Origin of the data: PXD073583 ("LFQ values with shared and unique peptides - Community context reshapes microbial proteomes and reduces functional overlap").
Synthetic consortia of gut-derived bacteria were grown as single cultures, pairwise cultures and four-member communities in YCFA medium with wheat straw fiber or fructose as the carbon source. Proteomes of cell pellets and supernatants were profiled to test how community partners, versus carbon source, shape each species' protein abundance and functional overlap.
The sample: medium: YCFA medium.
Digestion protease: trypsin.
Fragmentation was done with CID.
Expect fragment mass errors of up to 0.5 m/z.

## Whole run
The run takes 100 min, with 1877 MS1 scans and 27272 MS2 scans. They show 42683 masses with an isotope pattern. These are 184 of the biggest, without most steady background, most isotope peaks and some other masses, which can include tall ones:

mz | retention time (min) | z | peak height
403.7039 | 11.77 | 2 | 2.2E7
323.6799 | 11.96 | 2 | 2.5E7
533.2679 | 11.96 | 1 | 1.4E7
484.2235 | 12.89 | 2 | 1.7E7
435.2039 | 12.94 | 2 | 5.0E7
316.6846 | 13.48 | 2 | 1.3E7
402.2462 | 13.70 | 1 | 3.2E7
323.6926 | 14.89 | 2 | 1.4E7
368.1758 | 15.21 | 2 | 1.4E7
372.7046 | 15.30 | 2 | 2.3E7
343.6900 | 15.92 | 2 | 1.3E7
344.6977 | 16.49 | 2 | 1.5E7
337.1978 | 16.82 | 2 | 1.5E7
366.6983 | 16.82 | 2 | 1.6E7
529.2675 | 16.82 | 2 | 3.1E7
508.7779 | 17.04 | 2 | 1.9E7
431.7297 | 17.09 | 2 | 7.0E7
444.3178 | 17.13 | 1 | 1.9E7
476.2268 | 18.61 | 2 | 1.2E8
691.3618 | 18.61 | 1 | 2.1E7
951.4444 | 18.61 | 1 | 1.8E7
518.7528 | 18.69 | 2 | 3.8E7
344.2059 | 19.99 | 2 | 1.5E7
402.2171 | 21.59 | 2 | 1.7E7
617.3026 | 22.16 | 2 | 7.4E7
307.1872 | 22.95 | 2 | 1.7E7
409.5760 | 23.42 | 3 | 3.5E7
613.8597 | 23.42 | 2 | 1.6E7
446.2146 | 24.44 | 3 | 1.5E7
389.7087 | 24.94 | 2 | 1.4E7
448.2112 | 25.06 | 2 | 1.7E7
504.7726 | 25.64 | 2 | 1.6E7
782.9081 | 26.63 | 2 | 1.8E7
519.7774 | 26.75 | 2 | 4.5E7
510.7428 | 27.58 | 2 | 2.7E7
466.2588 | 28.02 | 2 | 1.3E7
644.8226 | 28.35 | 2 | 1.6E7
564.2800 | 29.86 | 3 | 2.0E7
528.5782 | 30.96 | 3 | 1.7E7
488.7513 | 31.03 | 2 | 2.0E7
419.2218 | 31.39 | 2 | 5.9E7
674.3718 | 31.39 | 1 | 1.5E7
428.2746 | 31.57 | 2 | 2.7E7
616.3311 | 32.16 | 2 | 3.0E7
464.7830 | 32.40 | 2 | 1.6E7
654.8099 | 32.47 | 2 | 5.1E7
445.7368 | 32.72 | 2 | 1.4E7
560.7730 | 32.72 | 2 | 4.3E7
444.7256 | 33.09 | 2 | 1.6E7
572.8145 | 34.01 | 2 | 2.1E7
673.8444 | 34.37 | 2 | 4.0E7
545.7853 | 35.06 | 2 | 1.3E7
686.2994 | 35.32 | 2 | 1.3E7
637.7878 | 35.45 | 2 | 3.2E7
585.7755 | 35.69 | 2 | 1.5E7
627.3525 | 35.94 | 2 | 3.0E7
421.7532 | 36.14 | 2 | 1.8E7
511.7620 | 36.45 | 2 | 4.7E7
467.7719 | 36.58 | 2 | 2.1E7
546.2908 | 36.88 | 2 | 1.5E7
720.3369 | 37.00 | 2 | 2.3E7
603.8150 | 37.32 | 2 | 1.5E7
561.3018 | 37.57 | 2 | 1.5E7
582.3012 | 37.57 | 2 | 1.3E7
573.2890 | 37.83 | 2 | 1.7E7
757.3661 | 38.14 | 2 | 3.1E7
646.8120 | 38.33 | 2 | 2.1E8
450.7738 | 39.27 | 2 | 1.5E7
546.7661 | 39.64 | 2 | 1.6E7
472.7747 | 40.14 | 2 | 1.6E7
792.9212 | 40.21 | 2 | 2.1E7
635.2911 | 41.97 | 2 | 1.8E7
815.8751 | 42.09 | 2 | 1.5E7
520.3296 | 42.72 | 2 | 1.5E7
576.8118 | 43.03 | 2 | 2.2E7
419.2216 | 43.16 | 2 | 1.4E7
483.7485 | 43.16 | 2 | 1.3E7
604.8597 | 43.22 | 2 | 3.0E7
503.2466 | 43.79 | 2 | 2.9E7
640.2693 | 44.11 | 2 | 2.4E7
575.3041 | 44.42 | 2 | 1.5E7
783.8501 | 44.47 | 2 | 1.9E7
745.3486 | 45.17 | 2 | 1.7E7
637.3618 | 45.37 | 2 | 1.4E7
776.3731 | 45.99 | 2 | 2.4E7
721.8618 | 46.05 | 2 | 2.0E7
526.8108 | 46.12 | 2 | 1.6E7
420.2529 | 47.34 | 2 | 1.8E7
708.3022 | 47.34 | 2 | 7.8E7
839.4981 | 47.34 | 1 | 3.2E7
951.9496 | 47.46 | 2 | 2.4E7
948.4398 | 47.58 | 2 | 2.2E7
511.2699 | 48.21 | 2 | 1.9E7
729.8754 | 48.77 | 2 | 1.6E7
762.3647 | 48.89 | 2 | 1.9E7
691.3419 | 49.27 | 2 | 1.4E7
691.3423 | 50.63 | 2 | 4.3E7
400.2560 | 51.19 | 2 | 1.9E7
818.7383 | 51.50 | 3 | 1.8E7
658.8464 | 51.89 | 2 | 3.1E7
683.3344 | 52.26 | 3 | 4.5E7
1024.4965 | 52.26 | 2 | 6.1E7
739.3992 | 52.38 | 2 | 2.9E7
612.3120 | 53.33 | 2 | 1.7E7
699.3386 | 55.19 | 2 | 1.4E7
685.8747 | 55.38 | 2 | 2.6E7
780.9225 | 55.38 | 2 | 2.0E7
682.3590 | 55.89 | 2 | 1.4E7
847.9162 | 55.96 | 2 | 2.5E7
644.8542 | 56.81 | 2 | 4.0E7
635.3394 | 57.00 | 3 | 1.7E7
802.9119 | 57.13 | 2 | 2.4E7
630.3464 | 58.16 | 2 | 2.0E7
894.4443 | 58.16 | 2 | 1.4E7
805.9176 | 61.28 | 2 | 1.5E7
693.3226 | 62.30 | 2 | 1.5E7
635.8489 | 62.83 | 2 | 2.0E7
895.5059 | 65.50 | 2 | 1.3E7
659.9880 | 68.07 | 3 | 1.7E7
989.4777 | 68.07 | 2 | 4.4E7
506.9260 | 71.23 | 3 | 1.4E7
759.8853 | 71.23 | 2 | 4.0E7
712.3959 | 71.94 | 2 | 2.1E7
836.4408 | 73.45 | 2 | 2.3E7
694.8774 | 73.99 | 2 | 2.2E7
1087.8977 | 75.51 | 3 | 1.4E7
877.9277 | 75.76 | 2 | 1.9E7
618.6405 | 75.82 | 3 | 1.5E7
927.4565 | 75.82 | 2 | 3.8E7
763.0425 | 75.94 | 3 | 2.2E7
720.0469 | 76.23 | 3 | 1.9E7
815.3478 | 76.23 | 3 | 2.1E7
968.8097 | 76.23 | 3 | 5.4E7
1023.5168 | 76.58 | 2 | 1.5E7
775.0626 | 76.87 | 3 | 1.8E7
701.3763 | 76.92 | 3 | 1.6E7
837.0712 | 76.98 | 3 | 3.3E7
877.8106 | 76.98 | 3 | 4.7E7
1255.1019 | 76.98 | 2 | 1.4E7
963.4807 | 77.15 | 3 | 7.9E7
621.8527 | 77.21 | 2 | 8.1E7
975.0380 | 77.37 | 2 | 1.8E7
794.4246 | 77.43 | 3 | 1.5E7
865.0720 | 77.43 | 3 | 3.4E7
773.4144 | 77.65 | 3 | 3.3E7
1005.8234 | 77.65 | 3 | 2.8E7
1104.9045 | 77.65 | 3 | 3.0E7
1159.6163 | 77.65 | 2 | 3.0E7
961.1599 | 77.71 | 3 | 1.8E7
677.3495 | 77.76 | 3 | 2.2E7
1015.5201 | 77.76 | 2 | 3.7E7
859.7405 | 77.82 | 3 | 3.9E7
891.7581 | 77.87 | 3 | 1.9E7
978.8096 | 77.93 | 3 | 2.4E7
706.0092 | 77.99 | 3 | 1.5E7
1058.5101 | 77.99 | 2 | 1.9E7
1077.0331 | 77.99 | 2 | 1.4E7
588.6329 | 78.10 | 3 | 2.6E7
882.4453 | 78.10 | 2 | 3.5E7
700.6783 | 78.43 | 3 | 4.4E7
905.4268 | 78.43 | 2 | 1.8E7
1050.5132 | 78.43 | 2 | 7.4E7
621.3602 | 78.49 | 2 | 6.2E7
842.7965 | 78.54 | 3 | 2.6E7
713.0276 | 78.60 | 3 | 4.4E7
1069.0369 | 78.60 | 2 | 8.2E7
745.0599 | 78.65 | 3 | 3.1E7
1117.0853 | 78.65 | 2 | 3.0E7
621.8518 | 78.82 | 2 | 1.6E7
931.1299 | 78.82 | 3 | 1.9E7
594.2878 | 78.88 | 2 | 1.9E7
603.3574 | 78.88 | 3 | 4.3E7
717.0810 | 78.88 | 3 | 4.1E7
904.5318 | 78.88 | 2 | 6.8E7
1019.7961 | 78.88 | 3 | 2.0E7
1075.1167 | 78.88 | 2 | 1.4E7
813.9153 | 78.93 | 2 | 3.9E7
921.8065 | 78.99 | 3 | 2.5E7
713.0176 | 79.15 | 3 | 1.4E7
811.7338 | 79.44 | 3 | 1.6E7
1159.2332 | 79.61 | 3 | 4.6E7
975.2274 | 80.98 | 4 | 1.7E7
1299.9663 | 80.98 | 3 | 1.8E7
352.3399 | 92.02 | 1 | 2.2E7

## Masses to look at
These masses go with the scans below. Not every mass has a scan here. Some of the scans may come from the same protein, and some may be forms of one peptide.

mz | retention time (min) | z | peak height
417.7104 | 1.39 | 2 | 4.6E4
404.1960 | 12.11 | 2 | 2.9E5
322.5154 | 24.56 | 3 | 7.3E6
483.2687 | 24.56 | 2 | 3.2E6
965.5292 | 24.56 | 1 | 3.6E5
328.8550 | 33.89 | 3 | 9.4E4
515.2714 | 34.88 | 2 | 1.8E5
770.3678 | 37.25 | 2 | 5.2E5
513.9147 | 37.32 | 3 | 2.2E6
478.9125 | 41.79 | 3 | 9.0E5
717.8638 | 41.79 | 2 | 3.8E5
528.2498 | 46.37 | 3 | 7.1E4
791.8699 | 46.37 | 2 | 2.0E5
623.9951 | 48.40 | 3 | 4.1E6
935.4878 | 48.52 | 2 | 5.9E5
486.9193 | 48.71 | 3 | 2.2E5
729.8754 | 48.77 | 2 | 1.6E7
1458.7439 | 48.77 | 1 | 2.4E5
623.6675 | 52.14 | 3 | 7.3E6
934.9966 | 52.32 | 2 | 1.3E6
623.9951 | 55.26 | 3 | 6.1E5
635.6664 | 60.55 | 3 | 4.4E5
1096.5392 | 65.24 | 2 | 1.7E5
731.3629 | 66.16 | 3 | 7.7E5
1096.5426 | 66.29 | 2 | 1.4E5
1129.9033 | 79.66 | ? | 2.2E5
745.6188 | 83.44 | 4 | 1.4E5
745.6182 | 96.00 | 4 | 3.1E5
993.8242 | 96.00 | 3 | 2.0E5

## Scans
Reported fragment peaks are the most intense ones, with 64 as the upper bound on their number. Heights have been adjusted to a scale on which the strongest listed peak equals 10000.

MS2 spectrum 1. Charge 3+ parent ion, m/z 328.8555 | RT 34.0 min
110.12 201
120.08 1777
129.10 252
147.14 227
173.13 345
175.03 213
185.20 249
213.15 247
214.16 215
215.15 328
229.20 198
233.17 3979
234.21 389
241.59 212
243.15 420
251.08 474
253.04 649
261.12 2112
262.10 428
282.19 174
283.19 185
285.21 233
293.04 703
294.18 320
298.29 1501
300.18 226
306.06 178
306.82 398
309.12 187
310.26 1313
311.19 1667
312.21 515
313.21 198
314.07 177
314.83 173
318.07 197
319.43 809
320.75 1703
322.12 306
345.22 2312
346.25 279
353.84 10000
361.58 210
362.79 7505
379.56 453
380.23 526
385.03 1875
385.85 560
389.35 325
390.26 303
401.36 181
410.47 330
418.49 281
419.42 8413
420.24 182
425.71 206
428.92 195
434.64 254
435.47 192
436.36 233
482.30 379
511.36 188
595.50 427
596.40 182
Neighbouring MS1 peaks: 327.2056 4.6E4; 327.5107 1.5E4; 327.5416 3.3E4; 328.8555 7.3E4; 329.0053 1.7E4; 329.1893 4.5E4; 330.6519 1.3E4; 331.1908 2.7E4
Suggested sequence: FLELHPTK - 0.98
Ion assignments: 110.12 = Imm-H, 120.08 = Imm-F, 147.14 = y1, 233.17 = a2, 261.12 = b2, 298.29 = y5 2+, 320.75 = b5 2+, 345.22 = y3, 353.84 = y6-H2O 2+, 362.79 = y6 2+, 419.42 = y7 2+, 482.30 = y4, 595.50 = y5, 596.40 = y5 isotope

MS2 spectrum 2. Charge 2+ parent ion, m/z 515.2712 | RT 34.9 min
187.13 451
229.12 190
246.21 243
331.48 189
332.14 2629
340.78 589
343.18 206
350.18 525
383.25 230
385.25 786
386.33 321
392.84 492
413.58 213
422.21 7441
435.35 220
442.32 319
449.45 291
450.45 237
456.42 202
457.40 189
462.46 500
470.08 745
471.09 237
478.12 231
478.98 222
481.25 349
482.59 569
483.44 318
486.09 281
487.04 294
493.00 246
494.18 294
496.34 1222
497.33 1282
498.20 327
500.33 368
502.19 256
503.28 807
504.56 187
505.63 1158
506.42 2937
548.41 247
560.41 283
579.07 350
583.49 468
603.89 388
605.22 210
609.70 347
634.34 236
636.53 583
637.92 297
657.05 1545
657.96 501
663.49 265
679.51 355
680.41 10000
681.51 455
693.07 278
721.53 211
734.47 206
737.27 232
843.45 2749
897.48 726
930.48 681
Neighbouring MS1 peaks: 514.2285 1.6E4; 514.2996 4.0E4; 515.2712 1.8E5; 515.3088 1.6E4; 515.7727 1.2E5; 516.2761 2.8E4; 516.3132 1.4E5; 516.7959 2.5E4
Suggested sequence: VSYPISHIN - 0.99
Ion assignments: 187.13 = b2, 229.12 = y2-NH3, 246.21 = y2, 332.14 = b3-H2O, 350.18 = b3, 383.25 = y3, 422.21 = y7 2+, 506.42 = p-H2O 2+, 560.41 = b5, 680.41 = y6, 681.51 = y6 isotope, 843.45 = y7, 897.48 = b8, 930.48 = y8

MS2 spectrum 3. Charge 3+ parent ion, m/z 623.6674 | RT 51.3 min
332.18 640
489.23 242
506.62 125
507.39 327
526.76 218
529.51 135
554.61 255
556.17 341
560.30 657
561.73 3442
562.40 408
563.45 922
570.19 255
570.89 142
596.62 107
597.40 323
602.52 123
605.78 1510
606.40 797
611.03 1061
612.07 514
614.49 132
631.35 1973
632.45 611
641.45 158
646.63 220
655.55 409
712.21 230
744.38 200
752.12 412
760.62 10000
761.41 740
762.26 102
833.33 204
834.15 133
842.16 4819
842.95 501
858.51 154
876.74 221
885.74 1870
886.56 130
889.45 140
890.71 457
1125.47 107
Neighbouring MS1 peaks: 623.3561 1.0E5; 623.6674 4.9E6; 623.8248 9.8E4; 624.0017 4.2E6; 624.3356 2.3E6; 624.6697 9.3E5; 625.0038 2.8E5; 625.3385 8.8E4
Suggested sequence: VSYPISHINNIAAEVNK - 0.99
Ion assignments: 332.18 = b3-H2O, 489.23 = y4, 507.39 = y14 3+, 561.73 = y15 3+, 563.45 = b10 2+, 611.03 = b11-H2O 2+, 631.35 = y6, 632.45 = y6 isotope, 712.21 = y13 2+, 760.62 = y14 2+, 842.16 = y15 2+, 858.51 = y8, 885.74 = y16 2+

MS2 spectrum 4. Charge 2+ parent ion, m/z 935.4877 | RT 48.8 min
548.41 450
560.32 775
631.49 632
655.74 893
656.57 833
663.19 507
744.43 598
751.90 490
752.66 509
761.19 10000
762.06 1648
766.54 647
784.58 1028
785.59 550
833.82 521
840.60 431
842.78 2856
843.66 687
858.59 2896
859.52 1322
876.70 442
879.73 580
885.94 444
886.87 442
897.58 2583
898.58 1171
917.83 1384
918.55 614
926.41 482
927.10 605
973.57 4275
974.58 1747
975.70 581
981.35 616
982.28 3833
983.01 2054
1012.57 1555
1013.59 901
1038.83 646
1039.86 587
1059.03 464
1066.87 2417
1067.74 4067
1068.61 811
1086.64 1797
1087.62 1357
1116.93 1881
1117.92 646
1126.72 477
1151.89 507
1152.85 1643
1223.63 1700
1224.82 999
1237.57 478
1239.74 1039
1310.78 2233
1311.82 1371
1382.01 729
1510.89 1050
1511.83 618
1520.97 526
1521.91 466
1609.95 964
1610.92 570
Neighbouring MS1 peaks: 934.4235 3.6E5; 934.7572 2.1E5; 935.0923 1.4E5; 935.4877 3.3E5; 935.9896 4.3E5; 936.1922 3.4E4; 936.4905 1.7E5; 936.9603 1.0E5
Against scan 2, this peptide measures about 840.43 Da heavier. The peaks in common include scan 2's b8. Moved by the same mass, divided by the ion's charge: that scan's y2 to 1086.64 (y10 here), y3 to 1223.63 (y11 here), y6 to 1520.97 (y14 here), y7 2+ to 842.78 (y15 2+ here).
Suggested sequence: VSYPISHIN[+0.9840]NIAAEVNK - 0.95; else VSYPISHINN[+0.9840]IAAEVNK - 0.05
Ion assignments (first sequence): 631.49 = y6, 744.43 = y7, 761.19 = y14 2+, 766.54 = b7-H2O, 784.58 = b7, 785.59 = b7 isotope, 840.60 = y8-H2O, 842.78 = y15 2+, 858.59 = y8, 859.52 = y8 isotope, 897.58 = b8, 898.58 = b8 isotope, 973.57 = y9, 974.58 = y9 isotope, 1012.57 = b9, 1013.59 = b9 isotope, 1086.64 = y10, 1087.62 = y10 isotope, 1126.72 = b10, 1223.63 = y11, 1224.82 = y11 isotope, 1239.74 = b11, 1310.78 = y12 or b12, 1510.89 = b14, 1511.83 = b14 isotope, 1520.97 = y14, 1521.91 = y14 isotope, 1609.95 = b15, 1610.92 = b15 isotope

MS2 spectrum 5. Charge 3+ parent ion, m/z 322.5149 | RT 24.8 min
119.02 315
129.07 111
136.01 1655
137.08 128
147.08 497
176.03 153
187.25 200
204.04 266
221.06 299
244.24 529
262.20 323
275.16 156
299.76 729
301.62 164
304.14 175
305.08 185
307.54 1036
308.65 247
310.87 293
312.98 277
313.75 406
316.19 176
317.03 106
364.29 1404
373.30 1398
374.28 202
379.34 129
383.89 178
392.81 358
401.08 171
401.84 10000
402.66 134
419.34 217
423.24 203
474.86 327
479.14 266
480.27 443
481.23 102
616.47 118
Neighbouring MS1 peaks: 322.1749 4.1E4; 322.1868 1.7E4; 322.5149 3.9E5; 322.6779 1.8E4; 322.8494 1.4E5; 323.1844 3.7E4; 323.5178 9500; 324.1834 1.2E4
Suggested sequence: YGEELVKK - 0.99
Ion assignments: 136.01 = Imm-Y, 147.08 = y1, 221.06 = b2, 244.24 = y4 2+, 364.29 = y6-H2O 2+, 373.30 = y6 2+, 401.84 = y7 2+, 479.14 = b4

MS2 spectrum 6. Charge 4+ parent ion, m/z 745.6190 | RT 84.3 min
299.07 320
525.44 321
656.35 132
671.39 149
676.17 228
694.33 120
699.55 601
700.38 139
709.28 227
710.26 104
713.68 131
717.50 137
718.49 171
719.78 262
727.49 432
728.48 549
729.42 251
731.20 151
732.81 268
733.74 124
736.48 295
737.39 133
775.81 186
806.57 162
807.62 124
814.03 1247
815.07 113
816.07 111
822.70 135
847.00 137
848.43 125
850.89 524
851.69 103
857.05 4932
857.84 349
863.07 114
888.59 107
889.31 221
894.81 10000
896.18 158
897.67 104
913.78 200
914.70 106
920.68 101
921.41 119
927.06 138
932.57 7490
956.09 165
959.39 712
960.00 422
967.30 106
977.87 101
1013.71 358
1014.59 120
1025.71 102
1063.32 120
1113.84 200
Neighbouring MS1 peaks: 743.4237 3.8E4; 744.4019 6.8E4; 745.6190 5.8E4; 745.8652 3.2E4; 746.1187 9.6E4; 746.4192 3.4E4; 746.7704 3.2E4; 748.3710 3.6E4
Suggested sequence: NALLENVTVADDGKIDFDDKSVTENTR - 0.99
Ion assignments: 299.07 = b3, 525.44 = y9 2+, 676.17 = y18 3+, 709.28 = y19 3+, 736.48 = b7-H2O, 737.39 = b7-H2O isotope, 814.03 = y22 3+, 857.05 = y23 3+, 894.81 = y24 3+, 932.57 = y25 3+, 1013.71 = y18 2+, 1113.84 = y20 2+

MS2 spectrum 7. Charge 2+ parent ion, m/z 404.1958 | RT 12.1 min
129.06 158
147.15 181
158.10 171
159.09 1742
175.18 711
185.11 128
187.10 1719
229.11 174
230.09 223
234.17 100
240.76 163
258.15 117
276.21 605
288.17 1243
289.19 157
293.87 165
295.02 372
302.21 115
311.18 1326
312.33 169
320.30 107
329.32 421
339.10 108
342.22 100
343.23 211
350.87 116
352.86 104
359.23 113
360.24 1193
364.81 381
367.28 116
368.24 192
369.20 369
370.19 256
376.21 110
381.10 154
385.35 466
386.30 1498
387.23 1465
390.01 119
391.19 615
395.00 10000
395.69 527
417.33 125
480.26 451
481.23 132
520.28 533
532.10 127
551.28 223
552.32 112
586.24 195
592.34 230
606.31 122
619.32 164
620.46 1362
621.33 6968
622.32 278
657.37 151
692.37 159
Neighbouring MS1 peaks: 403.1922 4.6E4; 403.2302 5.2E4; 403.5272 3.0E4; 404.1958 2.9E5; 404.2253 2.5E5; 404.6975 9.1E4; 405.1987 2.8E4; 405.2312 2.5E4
Suggested sequence: SVTEN[+0.9840]TR - 0.99
Ion assignments: 159.09 = a2, 175.18 = y1, 187.10 = b2, 276.21 = y2, 288.17 = b3, 311.18 = y5 2+, 391.19 = y3, 395.00 = p-H2O 2+, 520.28 = y4, 621.33 = y5, 622.32 = y5 isotope

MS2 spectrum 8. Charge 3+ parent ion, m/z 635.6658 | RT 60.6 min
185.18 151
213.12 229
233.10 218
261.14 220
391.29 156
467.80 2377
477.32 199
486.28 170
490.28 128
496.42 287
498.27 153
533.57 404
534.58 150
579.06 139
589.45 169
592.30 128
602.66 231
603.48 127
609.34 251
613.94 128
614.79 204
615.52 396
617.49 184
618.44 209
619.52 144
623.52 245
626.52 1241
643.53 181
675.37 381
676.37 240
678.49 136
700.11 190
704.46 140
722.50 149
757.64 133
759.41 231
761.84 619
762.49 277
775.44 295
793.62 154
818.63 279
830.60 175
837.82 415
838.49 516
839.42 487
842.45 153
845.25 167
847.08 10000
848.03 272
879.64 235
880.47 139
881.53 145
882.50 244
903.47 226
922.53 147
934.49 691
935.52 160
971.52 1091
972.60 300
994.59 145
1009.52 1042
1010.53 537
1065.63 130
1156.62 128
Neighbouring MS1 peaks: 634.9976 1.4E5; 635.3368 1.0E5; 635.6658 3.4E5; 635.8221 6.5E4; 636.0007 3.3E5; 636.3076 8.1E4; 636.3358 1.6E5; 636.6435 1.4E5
Suggested sequence: VIGLDKESEPDIYN[+0.9840]AIK - 0.90
Ion assignments: 213.12 = b2, 467.80 = y8 2+, 626.52 = b6, 761.84 = y13 2+, 818.63 = y14 2+, 842.45 = b8, 847.08 = y15 2+, 903.47 = y16 2+, 934.49 = y8, 935.52 = y8 isotope, 971.52 = b9, 972.60 = b9 isotope

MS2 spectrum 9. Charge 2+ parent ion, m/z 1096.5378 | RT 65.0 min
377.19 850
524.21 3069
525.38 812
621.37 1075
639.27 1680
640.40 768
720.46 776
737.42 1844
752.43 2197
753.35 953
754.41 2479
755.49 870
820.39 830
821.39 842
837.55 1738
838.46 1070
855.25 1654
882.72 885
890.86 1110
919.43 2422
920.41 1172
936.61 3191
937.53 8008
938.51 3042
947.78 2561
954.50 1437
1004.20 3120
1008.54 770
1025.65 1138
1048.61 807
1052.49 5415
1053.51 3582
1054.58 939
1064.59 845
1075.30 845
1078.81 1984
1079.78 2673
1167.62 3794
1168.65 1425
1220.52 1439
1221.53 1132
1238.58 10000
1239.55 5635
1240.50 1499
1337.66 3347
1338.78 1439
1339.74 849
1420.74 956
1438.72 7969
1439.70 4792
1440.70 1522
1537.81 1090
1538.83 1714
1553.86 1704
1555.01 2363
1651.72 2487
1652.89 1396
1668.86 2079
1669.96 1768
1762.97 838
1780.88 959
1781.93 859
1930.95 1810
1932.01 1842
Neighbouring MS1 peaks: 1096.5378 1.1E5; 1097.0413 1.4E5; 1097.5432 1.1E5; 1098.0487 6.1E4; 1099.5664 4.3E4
Suggested sequence: NALLENVTVADDGKIDFDDK - 0.99
Ion assignments: 377.19 = y3, 524.21 = y4, 525.38 = y4 isotope, 639.27 = y5, 640.40 = y5 isotope, 737.42 = b7-NH3, 752.43 = y6, 753.35 = y6 isotope, 754.41 = b7, 755.49 = b7 isotope, 837.55 = b8-H2O, 890.86 = y16 2+, 919.43 = y8-H2O, 936.61 = b9-H2O, 937.53 = y8 or b9-NH3, 947.78 = y17 2+, 954.50 = b9, 1004.20 = y18 2+, 1008.54 = b10-NH3, 1025.65 = b10, 1052.49 = y9, 1053.51 = y9 isotope, 1167.62 = y10, 1168.65 = y10 isotope, 1220.52 = y11-H2O, 1238.58 = y11, 1239.55 = y11 isotope, 1337.66 = y12, 1338.78 = y12 isotope, 1420.74 = y13-H2O, 1438.72 = y13, 1439.70 = y13 isotope, 1537.81 = y14, 1553.86 = b15, 1651.72 = y15, 1652.89 = y15 isotope, 1668.86 = b16, 1669.96 = b16 isotope, 1780.88 = y16, 1781.93 = y16 isotope, 1930.95 = b18, 1932.01 = b18 isotope

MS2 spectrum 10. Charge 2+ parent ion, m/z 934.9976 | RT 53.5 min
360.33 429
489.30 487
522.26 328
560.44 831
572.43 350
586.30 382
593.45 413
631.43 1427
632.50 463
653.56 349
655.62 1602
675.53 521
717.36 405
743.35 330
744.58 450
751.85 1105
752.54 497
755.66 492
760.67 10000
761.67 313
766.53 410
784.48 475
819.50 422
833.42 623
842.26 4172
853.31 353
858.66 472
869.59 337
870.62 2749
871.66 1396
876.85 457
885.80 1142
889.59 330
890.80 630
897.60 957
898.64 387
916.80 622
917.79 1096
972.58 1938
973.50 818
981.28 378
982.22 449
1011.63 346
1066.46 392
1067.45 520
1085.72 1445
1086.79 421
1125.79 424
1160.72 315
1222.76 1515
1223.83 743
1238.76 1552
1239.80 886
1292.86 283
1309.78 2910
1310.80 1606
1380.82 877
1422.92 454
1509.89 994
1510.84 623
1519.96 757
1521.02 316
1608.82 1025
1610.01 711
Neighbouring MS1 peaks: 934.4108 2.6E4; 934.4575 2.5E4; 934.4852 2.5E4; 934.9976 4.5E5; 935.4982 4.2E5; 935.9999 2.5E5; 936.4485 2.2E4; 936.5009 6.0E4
The same neutral mass as scan 3, at another charge, but 2 min later. Recurring here: that scan's y4, y6, y8, y14 2+, y15 2+ and y16 2+.
Suggested sequence: VSYPISHINNIAAEVNK - 0.99
Ion assignments: 360.33 = y3, 489.30 = y4, 560.44 = y5 or b5, 631.43 = y6, 632.50 = y6 isotope, 655.62 = y12 2+ or b12 2+, 744.58 = y7, 760.67 = y14 2+, 766.53 = b7-H2O, 784.48 = b7, 842.26 = y15 2+, 858.66 = y8, 869.59 = a8, 885.80 = y16 2+, 897.60 = b8, 898.64 = b8 isotope, 972.58 = y9, 973.50 = y9 isotope, 1011.63 = b9, 1085.72 = y10, 1086.79 = y10 isotope, 1125.79 = b10, 1222.76 = y11, 1223.83 = y11 isotope, 1238.76 = b11, 1239.80 = b11 isotope, 1309.78 = y12 or b12, 1380.82 = b13, 1422.92 = y13, 1509.89 = b14, 1510.84 = b14 isotope, 1519.96 = y14, 1521.02 = y14 isotope, 1608.82 = b15, 1610.01 = b15 isotope

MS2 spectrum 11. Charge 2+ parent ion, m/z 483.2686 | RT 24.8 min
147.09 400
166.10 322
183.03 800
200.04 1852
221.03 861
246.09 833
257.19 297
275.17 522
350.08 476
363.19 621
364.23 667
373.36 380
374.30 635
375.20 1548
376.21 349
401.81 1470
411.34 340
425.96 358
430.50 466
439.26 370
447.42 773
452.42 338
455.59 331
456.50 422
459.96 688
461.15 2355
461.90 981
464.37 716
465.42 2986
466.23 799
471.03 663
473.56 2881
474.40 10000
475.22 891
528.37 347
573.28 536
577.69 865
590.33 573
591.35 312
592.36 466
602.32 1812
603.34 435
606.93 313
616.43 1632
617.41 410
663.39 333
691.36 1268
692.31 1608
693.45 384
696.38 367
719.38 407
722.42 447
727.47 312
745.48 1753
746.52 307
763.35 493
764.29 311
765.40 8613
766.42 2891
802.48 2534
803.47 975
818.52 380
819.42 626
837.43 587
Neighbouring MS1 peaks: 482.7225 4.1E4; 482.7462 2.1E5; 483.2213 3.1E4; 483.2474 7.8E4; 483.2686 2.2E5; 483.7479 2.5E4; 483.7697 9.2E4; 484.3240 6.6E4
The same neutral mass as scan 5, at another charge and at about the same time. Shared peaks include scan 5's b2, y1 and y7 2+.
Suggested sequence: YGEELVKK - 0.95
Ion assignments: 147.09 = y1, 221.03 = b2, 257.19 = y2-H2O, 275.17 = y2, 350.08 = b3, 374.30 = y3, 401.81 = y7 2+, 461.15 = b4-H2O, 474.40 = p-H2O 2+, 592.36 = b5, 616.43 = y5, 617.41 = y5 isotope, 663.39 = a6, 691.36 = b6, 727.47 = y6-H2O, 745.48 = y6, 746.52 = y6 isotope, 802.48 = y7, 803.47 = y7 isotope, 819.42 = b7

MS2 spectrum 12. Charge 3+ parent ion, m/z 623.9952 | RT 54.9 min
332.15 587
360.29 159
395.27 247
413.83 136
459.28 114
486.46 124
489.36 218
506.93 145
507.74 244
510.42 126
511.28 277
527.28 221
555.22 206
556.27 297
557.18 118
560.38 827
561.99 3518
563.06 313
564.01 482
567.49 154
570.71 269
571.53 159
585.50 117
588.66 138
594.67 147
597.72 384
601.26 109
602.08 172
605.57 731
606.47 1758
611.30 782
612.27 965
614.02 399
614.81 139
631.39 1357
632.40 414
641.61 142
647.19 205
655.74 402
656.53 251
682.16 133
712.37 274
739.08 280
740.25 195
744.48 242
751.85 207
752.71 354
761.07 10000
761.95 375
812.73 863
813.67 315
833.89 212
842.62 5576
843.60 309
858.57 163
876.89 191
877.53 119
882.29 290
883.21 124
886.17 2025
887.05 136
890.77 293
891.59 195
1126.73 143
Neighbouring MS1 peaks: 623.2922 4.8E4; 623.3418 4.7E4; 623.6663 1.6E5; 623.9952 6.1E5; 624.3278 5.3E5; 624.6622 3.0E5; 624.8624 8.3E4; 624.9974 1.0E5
Same neutral mass as scan 4, in a different charge state, but 6 min later. Recurring here: that scan's y6, y7, y14 2+ and y15 2+.
Suggested sequence: VSYPISHIN[+0.9840]NIAAEVNK - 0.85; else VSYPISHINN[+0.9840]IAAEVNK - 0.10
Ion assignments (first sequence): 332.15 = b3-H2O, 489.36 = y4, 560.38 = y5 or b5, 561.99 = y15 3+, 564.01 = b10 2+, 612.27 = y11 2+, 631.39 = y6, 632.40 = y6 isotope, 712.37 = y13 2+, 744.48 = y7, 761.07 = y14 2+, 842.62 = y15 2+, 886.17 = y16 2+

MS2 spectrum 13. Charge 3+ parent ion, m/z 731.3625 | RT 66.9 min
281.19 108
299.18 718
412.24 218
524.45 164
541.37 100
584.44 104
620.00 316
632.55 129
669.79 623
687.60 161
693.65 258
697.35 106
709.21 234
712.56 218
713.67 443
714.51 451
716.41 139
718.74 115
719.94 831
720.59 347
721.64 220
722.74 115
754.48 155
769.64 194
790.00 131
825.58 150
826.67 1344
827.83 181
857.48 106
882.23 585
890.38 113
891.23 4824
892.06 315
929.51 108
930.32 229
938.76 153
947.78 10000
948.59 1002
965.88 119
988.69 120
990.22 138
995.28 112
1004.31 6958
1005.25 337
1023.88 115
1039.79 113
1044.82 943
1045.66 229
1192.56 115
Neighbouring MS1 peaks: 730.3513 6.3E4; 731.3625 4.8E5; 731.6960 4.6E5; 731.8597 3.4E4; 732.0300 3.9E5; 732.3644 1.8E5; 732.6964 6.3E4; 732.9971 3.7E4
The same neutral mass as scan 9, at another charge, but 2 min later. The peaks in common include that scan's y16 2+, y17 2+ and y18 2+.
Suggested sequence: NALLENVTVADDGKIDFDDK - 0.99
Ion assignments: 299.18 = b3, 412.24 = b4, 693.65 = y19 3+, 719.94 = y13 2+, 826.67 = y15 2+, 891.23 = y16 2+, 947.78 = y17 2+, 1004.31 = y18 2+

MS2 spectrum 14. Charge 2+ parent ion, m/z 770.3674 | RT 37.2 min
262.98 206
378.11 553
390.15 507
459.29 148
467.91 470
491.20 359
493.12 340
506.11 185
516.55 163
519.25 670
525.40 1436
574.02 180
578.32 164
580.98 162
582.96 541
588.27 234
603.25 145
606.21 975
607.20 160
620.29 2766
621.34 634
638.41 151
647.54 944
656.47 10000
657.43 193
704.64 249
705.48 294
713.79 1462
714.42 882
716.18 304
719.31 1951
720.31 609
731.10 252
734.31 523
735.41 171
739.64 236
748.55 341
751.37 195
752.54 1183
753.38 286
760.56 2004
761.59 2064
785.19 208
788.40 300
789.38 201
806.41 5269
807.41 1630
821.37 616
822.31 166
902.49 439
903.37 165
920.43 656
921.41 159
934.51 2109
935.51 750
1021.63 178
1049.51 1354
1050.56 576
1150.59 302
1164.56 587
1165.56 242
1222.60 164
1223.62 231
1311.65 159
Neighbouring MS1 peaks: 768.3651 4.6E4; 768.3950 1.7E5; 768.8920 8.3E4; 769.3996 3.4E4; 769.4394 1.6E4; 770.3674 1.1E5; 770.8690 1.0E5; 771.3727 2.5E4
Suggested sequence: IDFDDKSVTENTR - 0.99
Ion assignments: 390.15 = y3, 467.91 = y8 2+, 491.20 = b4, 519.25 = y4, 525.40 = y9 2+, 582.96 = y10 2+, 588.27 = b5-H2O, 606.21 = b5, 607.20 = b5 isotope, 620.29 = y5, 621.34 = y5 isotope, 647.54 = y11-H2O 2+, 656.47 = y11 2+, 713.79 = y12 2+, 719.31 = y6, 720.31 = y6 isotope, 734.31 = b6, 735.41 = b6 isotope, 761.59 = p-H2O 2+, 788.40 = y7-H2O, 806.41 = y7, 807.41 = y7 isotope, 821.37 = b7, 822.31 = b7 isotope, 902.49 = b8-H2O, 920.43 = b8, 921.41 = b8 isotope, 934.51 = y8, 935.51 = y8 isotope, 1049.51 = y9, 1050.56 = y9 isotope, 1150.59 = b10, 1164.56 = y10, 1165.56 = y10 isotope

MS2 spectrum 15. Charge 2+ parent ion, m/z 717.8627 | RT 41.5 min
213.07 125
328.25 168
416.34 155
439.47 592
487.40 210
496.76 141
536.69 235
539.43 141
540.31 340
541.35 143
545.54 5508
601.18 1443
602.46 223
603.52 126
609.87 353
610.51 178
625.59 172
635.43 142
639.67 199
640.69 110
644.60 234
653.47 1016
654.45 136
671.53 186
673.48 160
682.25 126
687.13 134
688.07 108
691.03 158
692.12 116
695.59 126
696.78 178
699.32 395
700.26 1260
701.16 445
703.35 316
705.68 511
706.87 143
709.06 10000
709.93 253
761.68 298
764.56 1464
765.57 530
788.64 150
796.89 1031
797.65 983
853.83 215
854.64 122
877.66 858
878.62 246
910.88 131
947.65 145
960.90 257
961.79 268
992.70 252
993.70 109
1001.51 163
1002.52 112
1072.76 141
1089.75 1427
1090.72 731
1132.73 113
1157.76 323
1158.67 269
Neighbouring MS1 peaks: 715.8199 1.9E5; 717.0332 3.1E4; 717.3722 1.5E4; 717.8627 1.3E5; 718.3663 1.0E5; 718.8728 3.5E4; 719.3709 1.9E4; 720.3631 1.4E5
Suggested sequence: ESEPDIYNAIKR - 0.99
Ion assignments: 439.47 = y7 2+, 487.40 = y4, 540.31 = b5-H2O, 541.35 = b5-H2O isotope, 545.54 = y9 2+, 601.18 = y10-H2O 2+ or y5, 609.87 = y10 2+, 644.60 = y11-H2O 2+, 653.47 = b6-H2O or y11 2+, 709.06 = p-H2O 2+, 764.56 = y6, 765.57 = y6 isotope, 877.66 = y7, 878.62 = y7 isotope, 992.70 = y8, 993.70 = y8 isotope, 1089.75 = y9, 1090.72 = y9 isotope

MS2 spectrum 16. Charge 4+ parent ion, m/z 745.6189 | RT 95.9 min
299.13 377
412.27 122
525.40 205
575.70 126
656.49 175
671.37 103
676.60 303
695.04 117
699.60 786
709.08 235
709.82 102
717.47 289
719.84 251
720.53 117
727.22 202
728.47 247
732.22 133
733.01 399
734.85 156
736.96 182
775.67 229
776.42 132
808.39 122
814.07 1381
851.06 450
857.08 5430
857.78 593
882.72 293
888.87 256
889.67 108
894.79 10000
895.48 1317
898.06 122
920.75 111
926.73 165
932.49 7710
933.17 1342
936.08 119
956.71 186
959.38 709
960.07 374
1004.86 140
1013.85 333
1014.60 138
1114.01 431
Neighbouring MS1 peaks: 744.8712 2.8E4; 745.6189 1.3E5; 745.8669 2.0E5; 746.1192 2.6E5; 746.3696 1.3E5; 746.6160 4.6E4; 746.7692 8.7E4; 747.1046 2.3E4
The same precursor as scan 6, but 12 min later. The peaks in common include scan 6's b3, y9 2+, y18 2+, y19 3+, y22 3+, y23 3+, y24 3+ and y25 3+.
Suggested sequence: NALLENVTVADDGKIDFDDKSVTENTR - 0.99
Ion assignments: 299.13 = b3, 525.40 = y9 2+, 709.08 = y19 3+, 814.07 = y22 3+, 857.08 = y23 3+, 894.79 = y24 3+, 932.49 = y25 3+, 1013.85 = y18 2+

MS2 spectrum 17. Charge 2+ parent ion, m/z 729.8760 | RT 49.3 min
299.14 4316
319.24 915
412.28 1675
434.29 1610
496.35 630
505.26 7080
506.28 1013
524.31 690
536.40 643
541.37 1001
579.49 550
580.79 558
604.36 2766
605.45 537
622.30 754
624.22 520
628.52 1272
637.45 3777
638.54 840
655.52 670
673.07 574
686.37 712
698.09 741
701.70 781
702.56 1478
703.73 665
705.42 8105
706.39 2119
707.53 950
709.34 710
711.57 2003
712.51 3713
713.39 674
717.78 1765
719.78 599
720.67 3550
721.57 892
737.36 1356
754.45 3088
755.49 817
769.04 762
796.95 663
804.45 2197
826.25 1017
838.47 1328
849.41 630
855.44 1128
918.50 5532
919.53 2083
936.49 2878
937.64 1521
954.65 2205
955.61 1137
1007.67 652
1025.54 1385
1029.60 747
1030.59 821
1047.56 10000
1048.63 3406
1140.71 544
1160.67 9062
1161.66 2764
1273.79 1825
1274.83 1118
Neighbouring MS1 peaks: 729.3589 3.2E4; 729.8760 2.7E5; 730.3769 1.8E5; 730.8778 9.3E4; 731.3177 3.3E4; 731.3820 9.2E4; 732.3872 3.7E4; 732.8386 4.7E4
Compared with scan 9, this peptide measures about 733.32 Da lighter. The peaks in common include that scan's b7, b9 and b10. Moved by the same mass: scan 9's y9 to 319.24 (y3 here), y10 to 434.29 (y4 here), y11 to 505.26 (y5 here), y12 to 604.36 (y6 here), y13 to 705.42 (y7 here).
Suggested sequence: NALLENVTVADDGK - 0.99
Ion assignments: 299.14 = b3, 319.24 = y3, 412.28 = b4, 434.29 = y4, 505.26 = y5, 506.28 = y5 isotope, 524.31 = b5-NH3, 541.37 = b5, 580.79 = y11 2+, 604.36 = y6, 605.45 = y6 isotope, 637.45 = y12 2+ or b6-H2O, 655.52 = b6, 673.07 = y13 2+, 705.42 = y7, 706.39 = y7 isotope, 720.67 = p-H2O 2+, 737.36 = b7-NH3, 754.45 = b7, 755.49 = b7 isotope, 804.45 = y8, 838.47 = b8-NH3, 855.44 = b8, 918.50 = y9, 919.53 = y9 isotope, 936.49 = b9-H2O, 937.64 = b9-H2O isotope, 954.65 = b9, 955.61 = b9 isotope, 1007.67 = b10-H2O, 1025.54 = b10, 1029.60 = y10-H2O, 1030.59 = y10-NH3, 1047.56 = y10, 1048.63 = y10 isotope, 1140.71 = b11, 1160.67 = y11, 1161.66 = y11 isotope, 1273.79 = y12, 1274.83 = y12 isotope

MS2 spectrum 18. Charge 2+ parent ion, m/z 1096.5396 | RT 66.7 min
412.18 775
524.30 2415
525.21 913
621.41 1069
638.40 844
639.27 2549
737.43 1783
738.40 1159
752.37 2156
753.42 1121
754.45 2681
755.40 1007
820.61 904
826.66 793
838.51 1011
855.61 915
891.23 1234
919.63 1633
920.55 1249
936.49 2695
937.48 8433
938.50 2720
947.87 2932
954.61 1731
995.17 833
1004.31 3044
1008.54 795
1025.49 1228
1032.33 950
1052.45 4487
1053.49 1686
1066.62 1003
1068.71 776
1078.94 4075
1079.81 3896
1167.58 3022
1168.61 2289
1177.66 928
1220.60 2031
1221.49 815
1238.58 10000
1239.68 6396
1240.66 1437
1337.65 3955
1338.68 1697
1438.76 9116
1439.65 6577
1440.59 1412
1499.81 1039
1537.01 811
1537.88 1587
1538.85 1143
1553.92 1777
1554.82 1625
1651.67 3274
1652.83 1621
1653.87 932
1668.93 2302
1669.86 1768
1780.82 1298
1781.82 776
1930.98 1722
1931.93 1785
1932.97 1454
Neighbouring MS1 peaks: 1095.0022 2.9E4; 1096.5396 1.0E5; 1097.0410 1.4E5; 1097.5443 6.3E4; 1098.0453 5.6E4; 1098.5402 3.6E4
Same neutral mass as scan 13, in a different charge state and at about the same time. Shared peaks include that scan's b4, y15 2+, y16 2+ and y18 2+.
Suggested sequence: NALLENVTVADDGKIDFDDK - 0.99
Ion assignments: 412.18 = b4, 524.30 = y4 or b5-NH3, 638.40 = b6-NH3, 639.27 = y5, 737.43 = b7-NH3, 752.37 = y6, 753.42 = y6 isotope, 754.45 = b7, 755.40 = b7 isotope, 826.66 = y15 2+, 838.51 = b8-NH3, 855.61 = b8, 891.23 = y16 2+, 936.49 = b9-H2O, 937.48 = y8, 938.50 = y8 isotope, 954.61 = b9, 995.17 = y18-H2O 2+, 1004.31 = y18 2+, 1008.54 = b10-NH3, 1025.49 = b10, 1052.45 = y9, 1053.49 = y9 isotope, 1167.58 = y10, 1168.61 = y10 isotope, 1220.60 = y11-H2O, 1221.49 = y11-H2O isotope, 1238.58 = y11, 1239.68 = y11 isotope, 1337.65 = y12, 1338.68 = y12 isotope, 1438.76 = y13, 1439.65 = y13 isotope, 1537.88 = y14, 1538.85 = y14 isotope, 1553.92 = b15, 1554.82 = b15 isotope, 1651.67 = y15, 1652.83 = y15 isotope, 1668.93 = b16, 1669.86 = b16 isotope, 1780.82 = y16, 1781.82 = y16 isotope, 1930.98 = b18, 1931.93 = b18 isotope

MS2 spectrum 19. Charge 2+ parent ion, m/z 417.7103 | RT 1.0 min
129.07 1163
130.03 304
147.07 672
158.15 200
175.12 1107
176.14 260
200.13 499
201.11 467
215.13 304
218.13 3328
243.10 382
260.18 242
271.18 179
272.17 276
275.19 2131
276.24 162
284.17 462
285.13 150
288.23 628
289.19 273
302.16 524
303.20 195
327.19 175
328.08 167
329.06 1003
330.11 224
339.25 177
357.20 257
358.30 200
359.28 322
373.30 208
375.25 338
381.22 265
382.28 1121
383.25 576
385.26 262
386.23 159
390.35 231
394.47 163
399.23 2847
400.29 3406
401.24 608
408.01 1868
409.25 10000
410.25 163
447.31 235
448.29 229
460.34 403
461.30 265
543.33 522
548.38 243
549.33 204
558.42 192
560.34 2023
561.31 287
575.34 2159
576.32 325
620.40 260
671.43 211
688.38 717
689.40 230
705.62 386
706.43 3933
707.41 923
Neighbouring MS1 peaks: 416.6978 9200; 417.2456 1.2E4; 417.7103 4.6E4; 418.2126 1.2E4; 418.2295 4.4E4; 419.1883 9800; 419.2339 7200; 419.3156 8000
Suggested sequence: KMNAN[+0.9840]GAK - 0.95
Ion assignments: 129.07 = y1-H2O, 147.07 = y1, 218.13 = y2, 243.10 = b2-NH3, 260.18 = b2, 275.19 = y3, 357.20 = b3-NH3, 373.30 = y4-NH3, 390.35 = y4, 543.33 = b5-NH3, 560.34 = b5, 561.31 = b5 isotope, 575.34 = y6, 576.32 = y6 isotope, 671.43 = b7-NH3, 688.38 = b7, 706.43 = y7, 707.41 = y7 isotope

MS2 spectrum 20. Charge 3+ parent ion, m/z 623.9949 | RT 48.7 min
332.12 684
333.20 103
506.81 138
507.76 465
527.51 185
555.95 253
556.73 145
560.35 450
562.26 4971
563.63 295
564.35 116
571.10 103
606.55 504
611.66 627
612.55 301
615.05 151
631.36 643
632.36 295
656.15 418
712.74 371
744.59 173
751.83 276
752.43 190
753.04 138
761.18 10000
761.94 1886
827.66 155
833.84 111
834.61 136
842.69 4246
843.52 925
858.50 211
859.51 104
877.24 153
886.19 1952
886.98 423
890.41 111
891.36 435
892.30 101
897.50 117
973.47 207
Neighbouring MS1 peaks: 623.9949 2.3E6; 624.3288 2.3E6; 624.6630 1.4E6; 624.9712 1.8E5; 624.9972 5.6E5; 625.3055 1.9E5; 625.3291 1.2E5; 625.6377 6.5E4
Same precursor as scan 12, but 6 min earlier. Recurring here: scan 12's y6, y14 2+, y15 2+, y15 3+ and y16 2+.
Suggested sequence: VSYPISHIN[+0.9840]NIAAEVNK - 0.75; else VSYPISHINN[+0.9840]IAAEVNK - 0.20
Ion assignments (first sequence): 332.12 = b3-H2O, 562.26 = y15 3+, 631.36 = y6, 632.36 = y6 isotope, 761.18 = y14 2+, 842.69 = y15 2+, 858.50 = y8, 859.51 = y8 isotope, 886.19 = y16 2+, 897.50 = b8, 973.47 = y9

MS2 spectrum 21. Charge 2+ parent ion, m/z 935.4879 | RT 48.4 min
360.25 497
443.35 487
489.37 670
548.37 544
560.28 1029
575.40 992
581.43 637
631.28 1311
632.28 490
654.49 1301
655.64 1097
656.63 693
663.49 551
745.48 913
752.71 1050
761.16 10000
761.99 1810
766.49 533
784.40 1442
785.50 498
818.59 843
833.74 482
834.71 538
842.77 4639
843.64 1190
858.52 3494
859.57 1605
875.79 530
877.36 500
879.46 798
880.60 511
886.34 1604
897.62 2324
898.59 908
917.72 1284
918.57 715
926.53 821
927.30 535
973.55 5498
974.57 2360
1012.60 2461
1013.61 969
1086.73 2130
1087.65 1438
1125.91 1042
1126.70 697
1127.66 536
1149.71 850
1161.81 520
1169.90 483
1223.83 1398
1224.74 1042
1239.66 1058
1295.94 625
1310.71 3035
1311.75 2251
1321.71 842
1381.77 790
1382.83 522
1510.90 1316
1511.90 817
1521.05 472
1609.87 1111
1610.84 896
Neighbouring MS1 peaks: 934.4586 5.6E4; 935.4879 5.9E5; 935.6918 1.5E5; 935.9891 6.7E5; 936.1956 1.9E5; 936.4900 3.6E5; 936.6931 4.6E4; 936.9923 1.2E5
The same precursor as scan 4 and at about the same time. The peaks in common include that scan's b15, y6, y8, y9, y10, y11, y14 2+ and y15 2+.
Suggested sequence: VSYPISHIN[+0.9840]NIAAEVNK - 0.95
Ion assignments: 360.25 = y3, 489.37 = y4, 560.28 = y5 or b5, 631.28 = y6, 632.28 = y6 isotope, 761.16 = y14 2+, 766.49 = b7-H2O, 784.40 = b7, 785.50 = b7 isotope, 842.77 = y15 2+, 858.52 = y8, 859.57 = y8 isotope, 879.46 = b8-H2O, 880.60 = b8-H2O isotope, 886.34 = y16 2+, 897.62 = b8, 898.59 = b8 isotope, 926.53 = p-H2O 2+, 973.55 = y9, 974.57 = y9 isotope, 1012.60 = b9, 1013.61 = b9 isotope, 1086.73 = y10, 1087.65 = y10 isotope, 1223.83 = y11, 1224.74 = y11 isotope, 1239.66 = b11, 1310.71 = y12, 1311.75 = y12 isotope, 1381.77 = b13, 1382.83 = b13 isotope, 1510.90 = b14, 1511.90 = b14 isotope, 1609.87 = b15, 1610.84 = b15 isotope

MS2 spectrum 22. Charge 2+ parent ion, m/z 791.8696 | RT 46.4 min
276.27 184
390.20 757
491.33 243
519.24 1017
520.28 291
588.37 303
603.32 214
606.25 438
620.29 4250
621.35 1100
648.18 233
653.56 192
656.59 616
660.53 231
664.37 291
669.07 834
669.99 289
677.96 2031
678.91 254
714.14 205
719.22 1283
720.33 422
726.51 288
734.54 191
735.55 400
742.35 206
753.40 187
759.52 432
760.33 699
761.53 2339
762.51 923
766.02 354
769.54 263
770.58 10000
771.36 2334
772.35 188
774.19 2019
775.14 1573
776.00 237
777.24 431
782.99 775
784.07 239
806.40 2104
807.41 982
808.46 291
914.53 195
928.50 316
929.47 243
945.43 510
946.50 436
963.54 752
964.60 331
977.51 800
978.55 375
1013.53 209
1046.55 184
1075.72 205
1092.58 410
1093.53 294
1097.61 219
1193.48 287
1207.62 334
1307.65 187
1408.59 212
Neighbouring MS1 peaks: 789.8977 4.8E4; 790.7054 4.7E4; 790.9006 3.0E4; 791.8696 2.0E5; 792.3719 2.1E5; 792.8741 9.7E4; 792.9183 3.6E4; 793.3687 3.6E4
Compared with scan 14, the neutral mass is about 43.00 Da heavier. The peaks in common include scan 14's b4, b5, y3, y4, y5, y6 and y7. Moved by the same mass: that scan's b6 to 777.24, b8 to 963.54, b10 to 1193.48, y8 to 977.51, y9 to 1092.58.
Suggested sequence: IDFDDK[+43.0058]SVTENTR - 0.90
Ion assignments: 390.20 = y3, 491.33 = b4, 519.24 = y4, 520.28 = y4 isotope, 603.32 = y5-NH3, 606.25 = b5, 620.29 = y5, 621.35 = y5 isotope, 669.07 = y11-H2O 2+, 677.96 = y11 2+, 719.22 = y6, 720.33 = y6 isotope, 760.33 = b6-NH3, 777.24 = b6, 782.99 = p-H2O 2+, 806.40 = y7, 807.41 = y7 isotope, 945.43 = b8-H2O, 963.54 = b8, 964.60 = b8 isotope, 977.51 = y8, 978.55 = y8 isotope, 1046.55 = b9-H2O, 1092.58 = y9, 1093.53 = y9 isotope, 1193.48 = b10, 1207.62 = y10, 1307.65 = b11, 1408.59 = b12

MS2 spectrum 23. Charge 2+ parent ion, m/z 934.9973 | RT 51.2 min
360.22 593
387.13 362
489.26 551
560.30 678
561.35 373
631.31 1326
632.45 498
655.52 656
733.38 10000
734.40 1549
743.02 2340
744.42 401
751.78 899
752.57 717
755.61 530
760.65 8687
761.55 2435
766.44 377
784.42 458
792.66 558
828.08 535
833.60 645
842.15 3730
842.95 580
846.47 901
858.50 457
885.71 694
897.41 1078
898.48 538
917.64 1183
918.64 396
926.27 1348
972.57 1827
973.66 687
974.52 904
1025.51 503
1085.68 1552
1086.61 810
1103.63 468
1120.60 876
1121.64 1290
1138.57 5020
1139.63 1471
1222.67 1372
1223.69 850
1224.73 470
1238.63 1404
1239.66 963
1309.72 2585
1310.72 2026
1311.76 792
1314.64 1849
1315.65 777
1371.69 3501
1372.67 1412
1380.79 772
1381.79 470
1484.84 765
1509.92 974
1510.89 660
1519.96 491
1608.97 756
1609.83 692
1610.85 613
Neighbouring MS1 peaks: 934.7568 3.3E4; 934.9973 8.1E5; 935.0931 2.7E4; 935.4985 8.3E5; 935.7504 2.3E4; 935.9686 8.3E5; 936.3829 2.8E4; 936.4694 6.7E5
The same neutral mass as scan 3, in a different charge state and at about the same time. Recurring here: scan 3's y4, y6, y8, y14 2+, y15 2+ and y16 2+.
Suggested sequence: VSYPISHINNIAAEVNK - 0.99
Ion assignments: 360.22 = y3, 489.26 = y4, 631.31 = y6, 632.45 = y6 isotope, 744.42 = y7, 760.65 = y14 2+, 766.44 = b7-H2O, 784.42 = b7, 842.15 = y15 2+, 858.50 = y8, 885.71 = y16 2+, 897.41 = b8, 898.48 = b8 isotope, 926.27 = p-H2O 2+, 972.57 = y9, 973.66 = y9 isotope, 1085.68 = y10, 1086.61 = y10 isotope, 1222.67 = y11, 1223.69 = y11 isotope, 1238.63 = b11, 1239.66 = b11 isotope, 1309.72 = y12 or b12, 1380.79 = b13, 1381.79 = b13 isotope, 1509.92 = b14, 1510.89 = b14 isotope, 1519.96 = y14, 1608.97 = b15, 1609.83 = b15 isotope

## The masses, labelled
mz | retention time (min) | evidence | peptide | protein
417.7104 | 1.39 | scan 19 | KMNAN[+0.9840]GAK | pckA
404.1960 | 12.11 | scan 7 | SVTEN[+0.9840]TR | pckA
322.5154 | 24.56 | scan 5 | YGEELVKK | pckA
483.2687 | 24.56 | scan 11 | YGEELVKK | pckA
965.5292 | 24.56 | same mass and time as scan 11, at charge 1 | YGEELVKK | pckA
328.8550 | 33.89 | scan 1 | FLELHPTK | pckA
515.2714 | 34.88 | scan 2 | VSYPISHIN | pckA
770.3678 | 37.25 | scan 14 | IDFDDKSVTENTR | pckA
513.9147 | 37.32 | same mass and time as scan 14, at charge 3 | IDFDDKSVTENTR | pckA
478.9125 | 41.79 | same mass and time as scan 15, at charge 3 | ESEPDIYNAIKR | pckA
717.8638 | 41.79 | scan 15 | ESEPDIYNAIKR | pckA
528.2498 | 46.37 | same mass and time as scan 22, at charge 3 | IDFDDK[+43.0058]SVTENTR | pckA
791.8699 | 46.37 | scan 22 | IDFDDK[+43.0058]SVTENTR | pckA
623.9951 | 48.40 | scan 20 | VSYPISHIN[+0.9840]NIAAEVNK (site uncertain) | pckA
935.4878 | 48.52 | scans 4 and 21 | VSYPISHIN[+0.9840]NIAAEVNK | pckA
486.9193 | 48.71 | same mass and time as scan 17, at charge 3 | NALLENVTVADDGK | pckA
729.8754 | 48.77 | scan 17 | NALLENVTVADDGK | pckA
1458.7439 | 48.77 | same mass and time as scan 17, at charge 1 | NALLENVTVADDGK | pckA
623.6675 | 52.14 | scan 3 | VSYPISHINNIAAEVNK | pckA
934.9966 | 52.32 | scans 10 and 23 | VSYPISHINNIAAEVNK | pckA
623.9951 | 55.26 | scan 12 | VSYPISHIN[+0.9840]NIAAEVNK (site uncertain) | pckA
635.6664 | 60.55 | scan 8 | VIGLDKESEPDIYN[+0.9840]AIK | pckA
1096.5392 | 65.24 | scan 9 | NALLENVTVADDGKIDFDDK | pckA
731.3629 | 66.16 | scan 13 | NALLENVTVADDGKIDFDDK | pckA
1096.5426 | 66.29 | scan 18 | NALLENVTVADDGKIDFDDK | pckA
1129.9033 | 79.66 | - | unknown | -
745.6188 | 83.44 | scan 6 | NALLENVTVADDGKIDFDDKSVTENTR | pckA
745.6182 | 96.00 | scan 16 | NALLENVTVADDGKIDFDDKSVTENTR | pckA
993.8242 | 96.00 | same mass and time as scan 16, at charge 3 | NALLENVTVADDGKIDFDDKSVTENTR | pckA

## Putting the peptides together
- Scans 1, 2, 3, 4, 5, 6, 7, 8, 9, 10, 11, 12, 13, 14, 15, 16, 17, 18, 19, 20, 21, 22 and 23: 12 peptides of Phosphoenolpyruvate carboxykinase (ATP) (pckA, A0A1M6AEM9, Butyrivibrio fibrisolvens). These scans cover residues 283-344 and 410-432 of its 537 residues.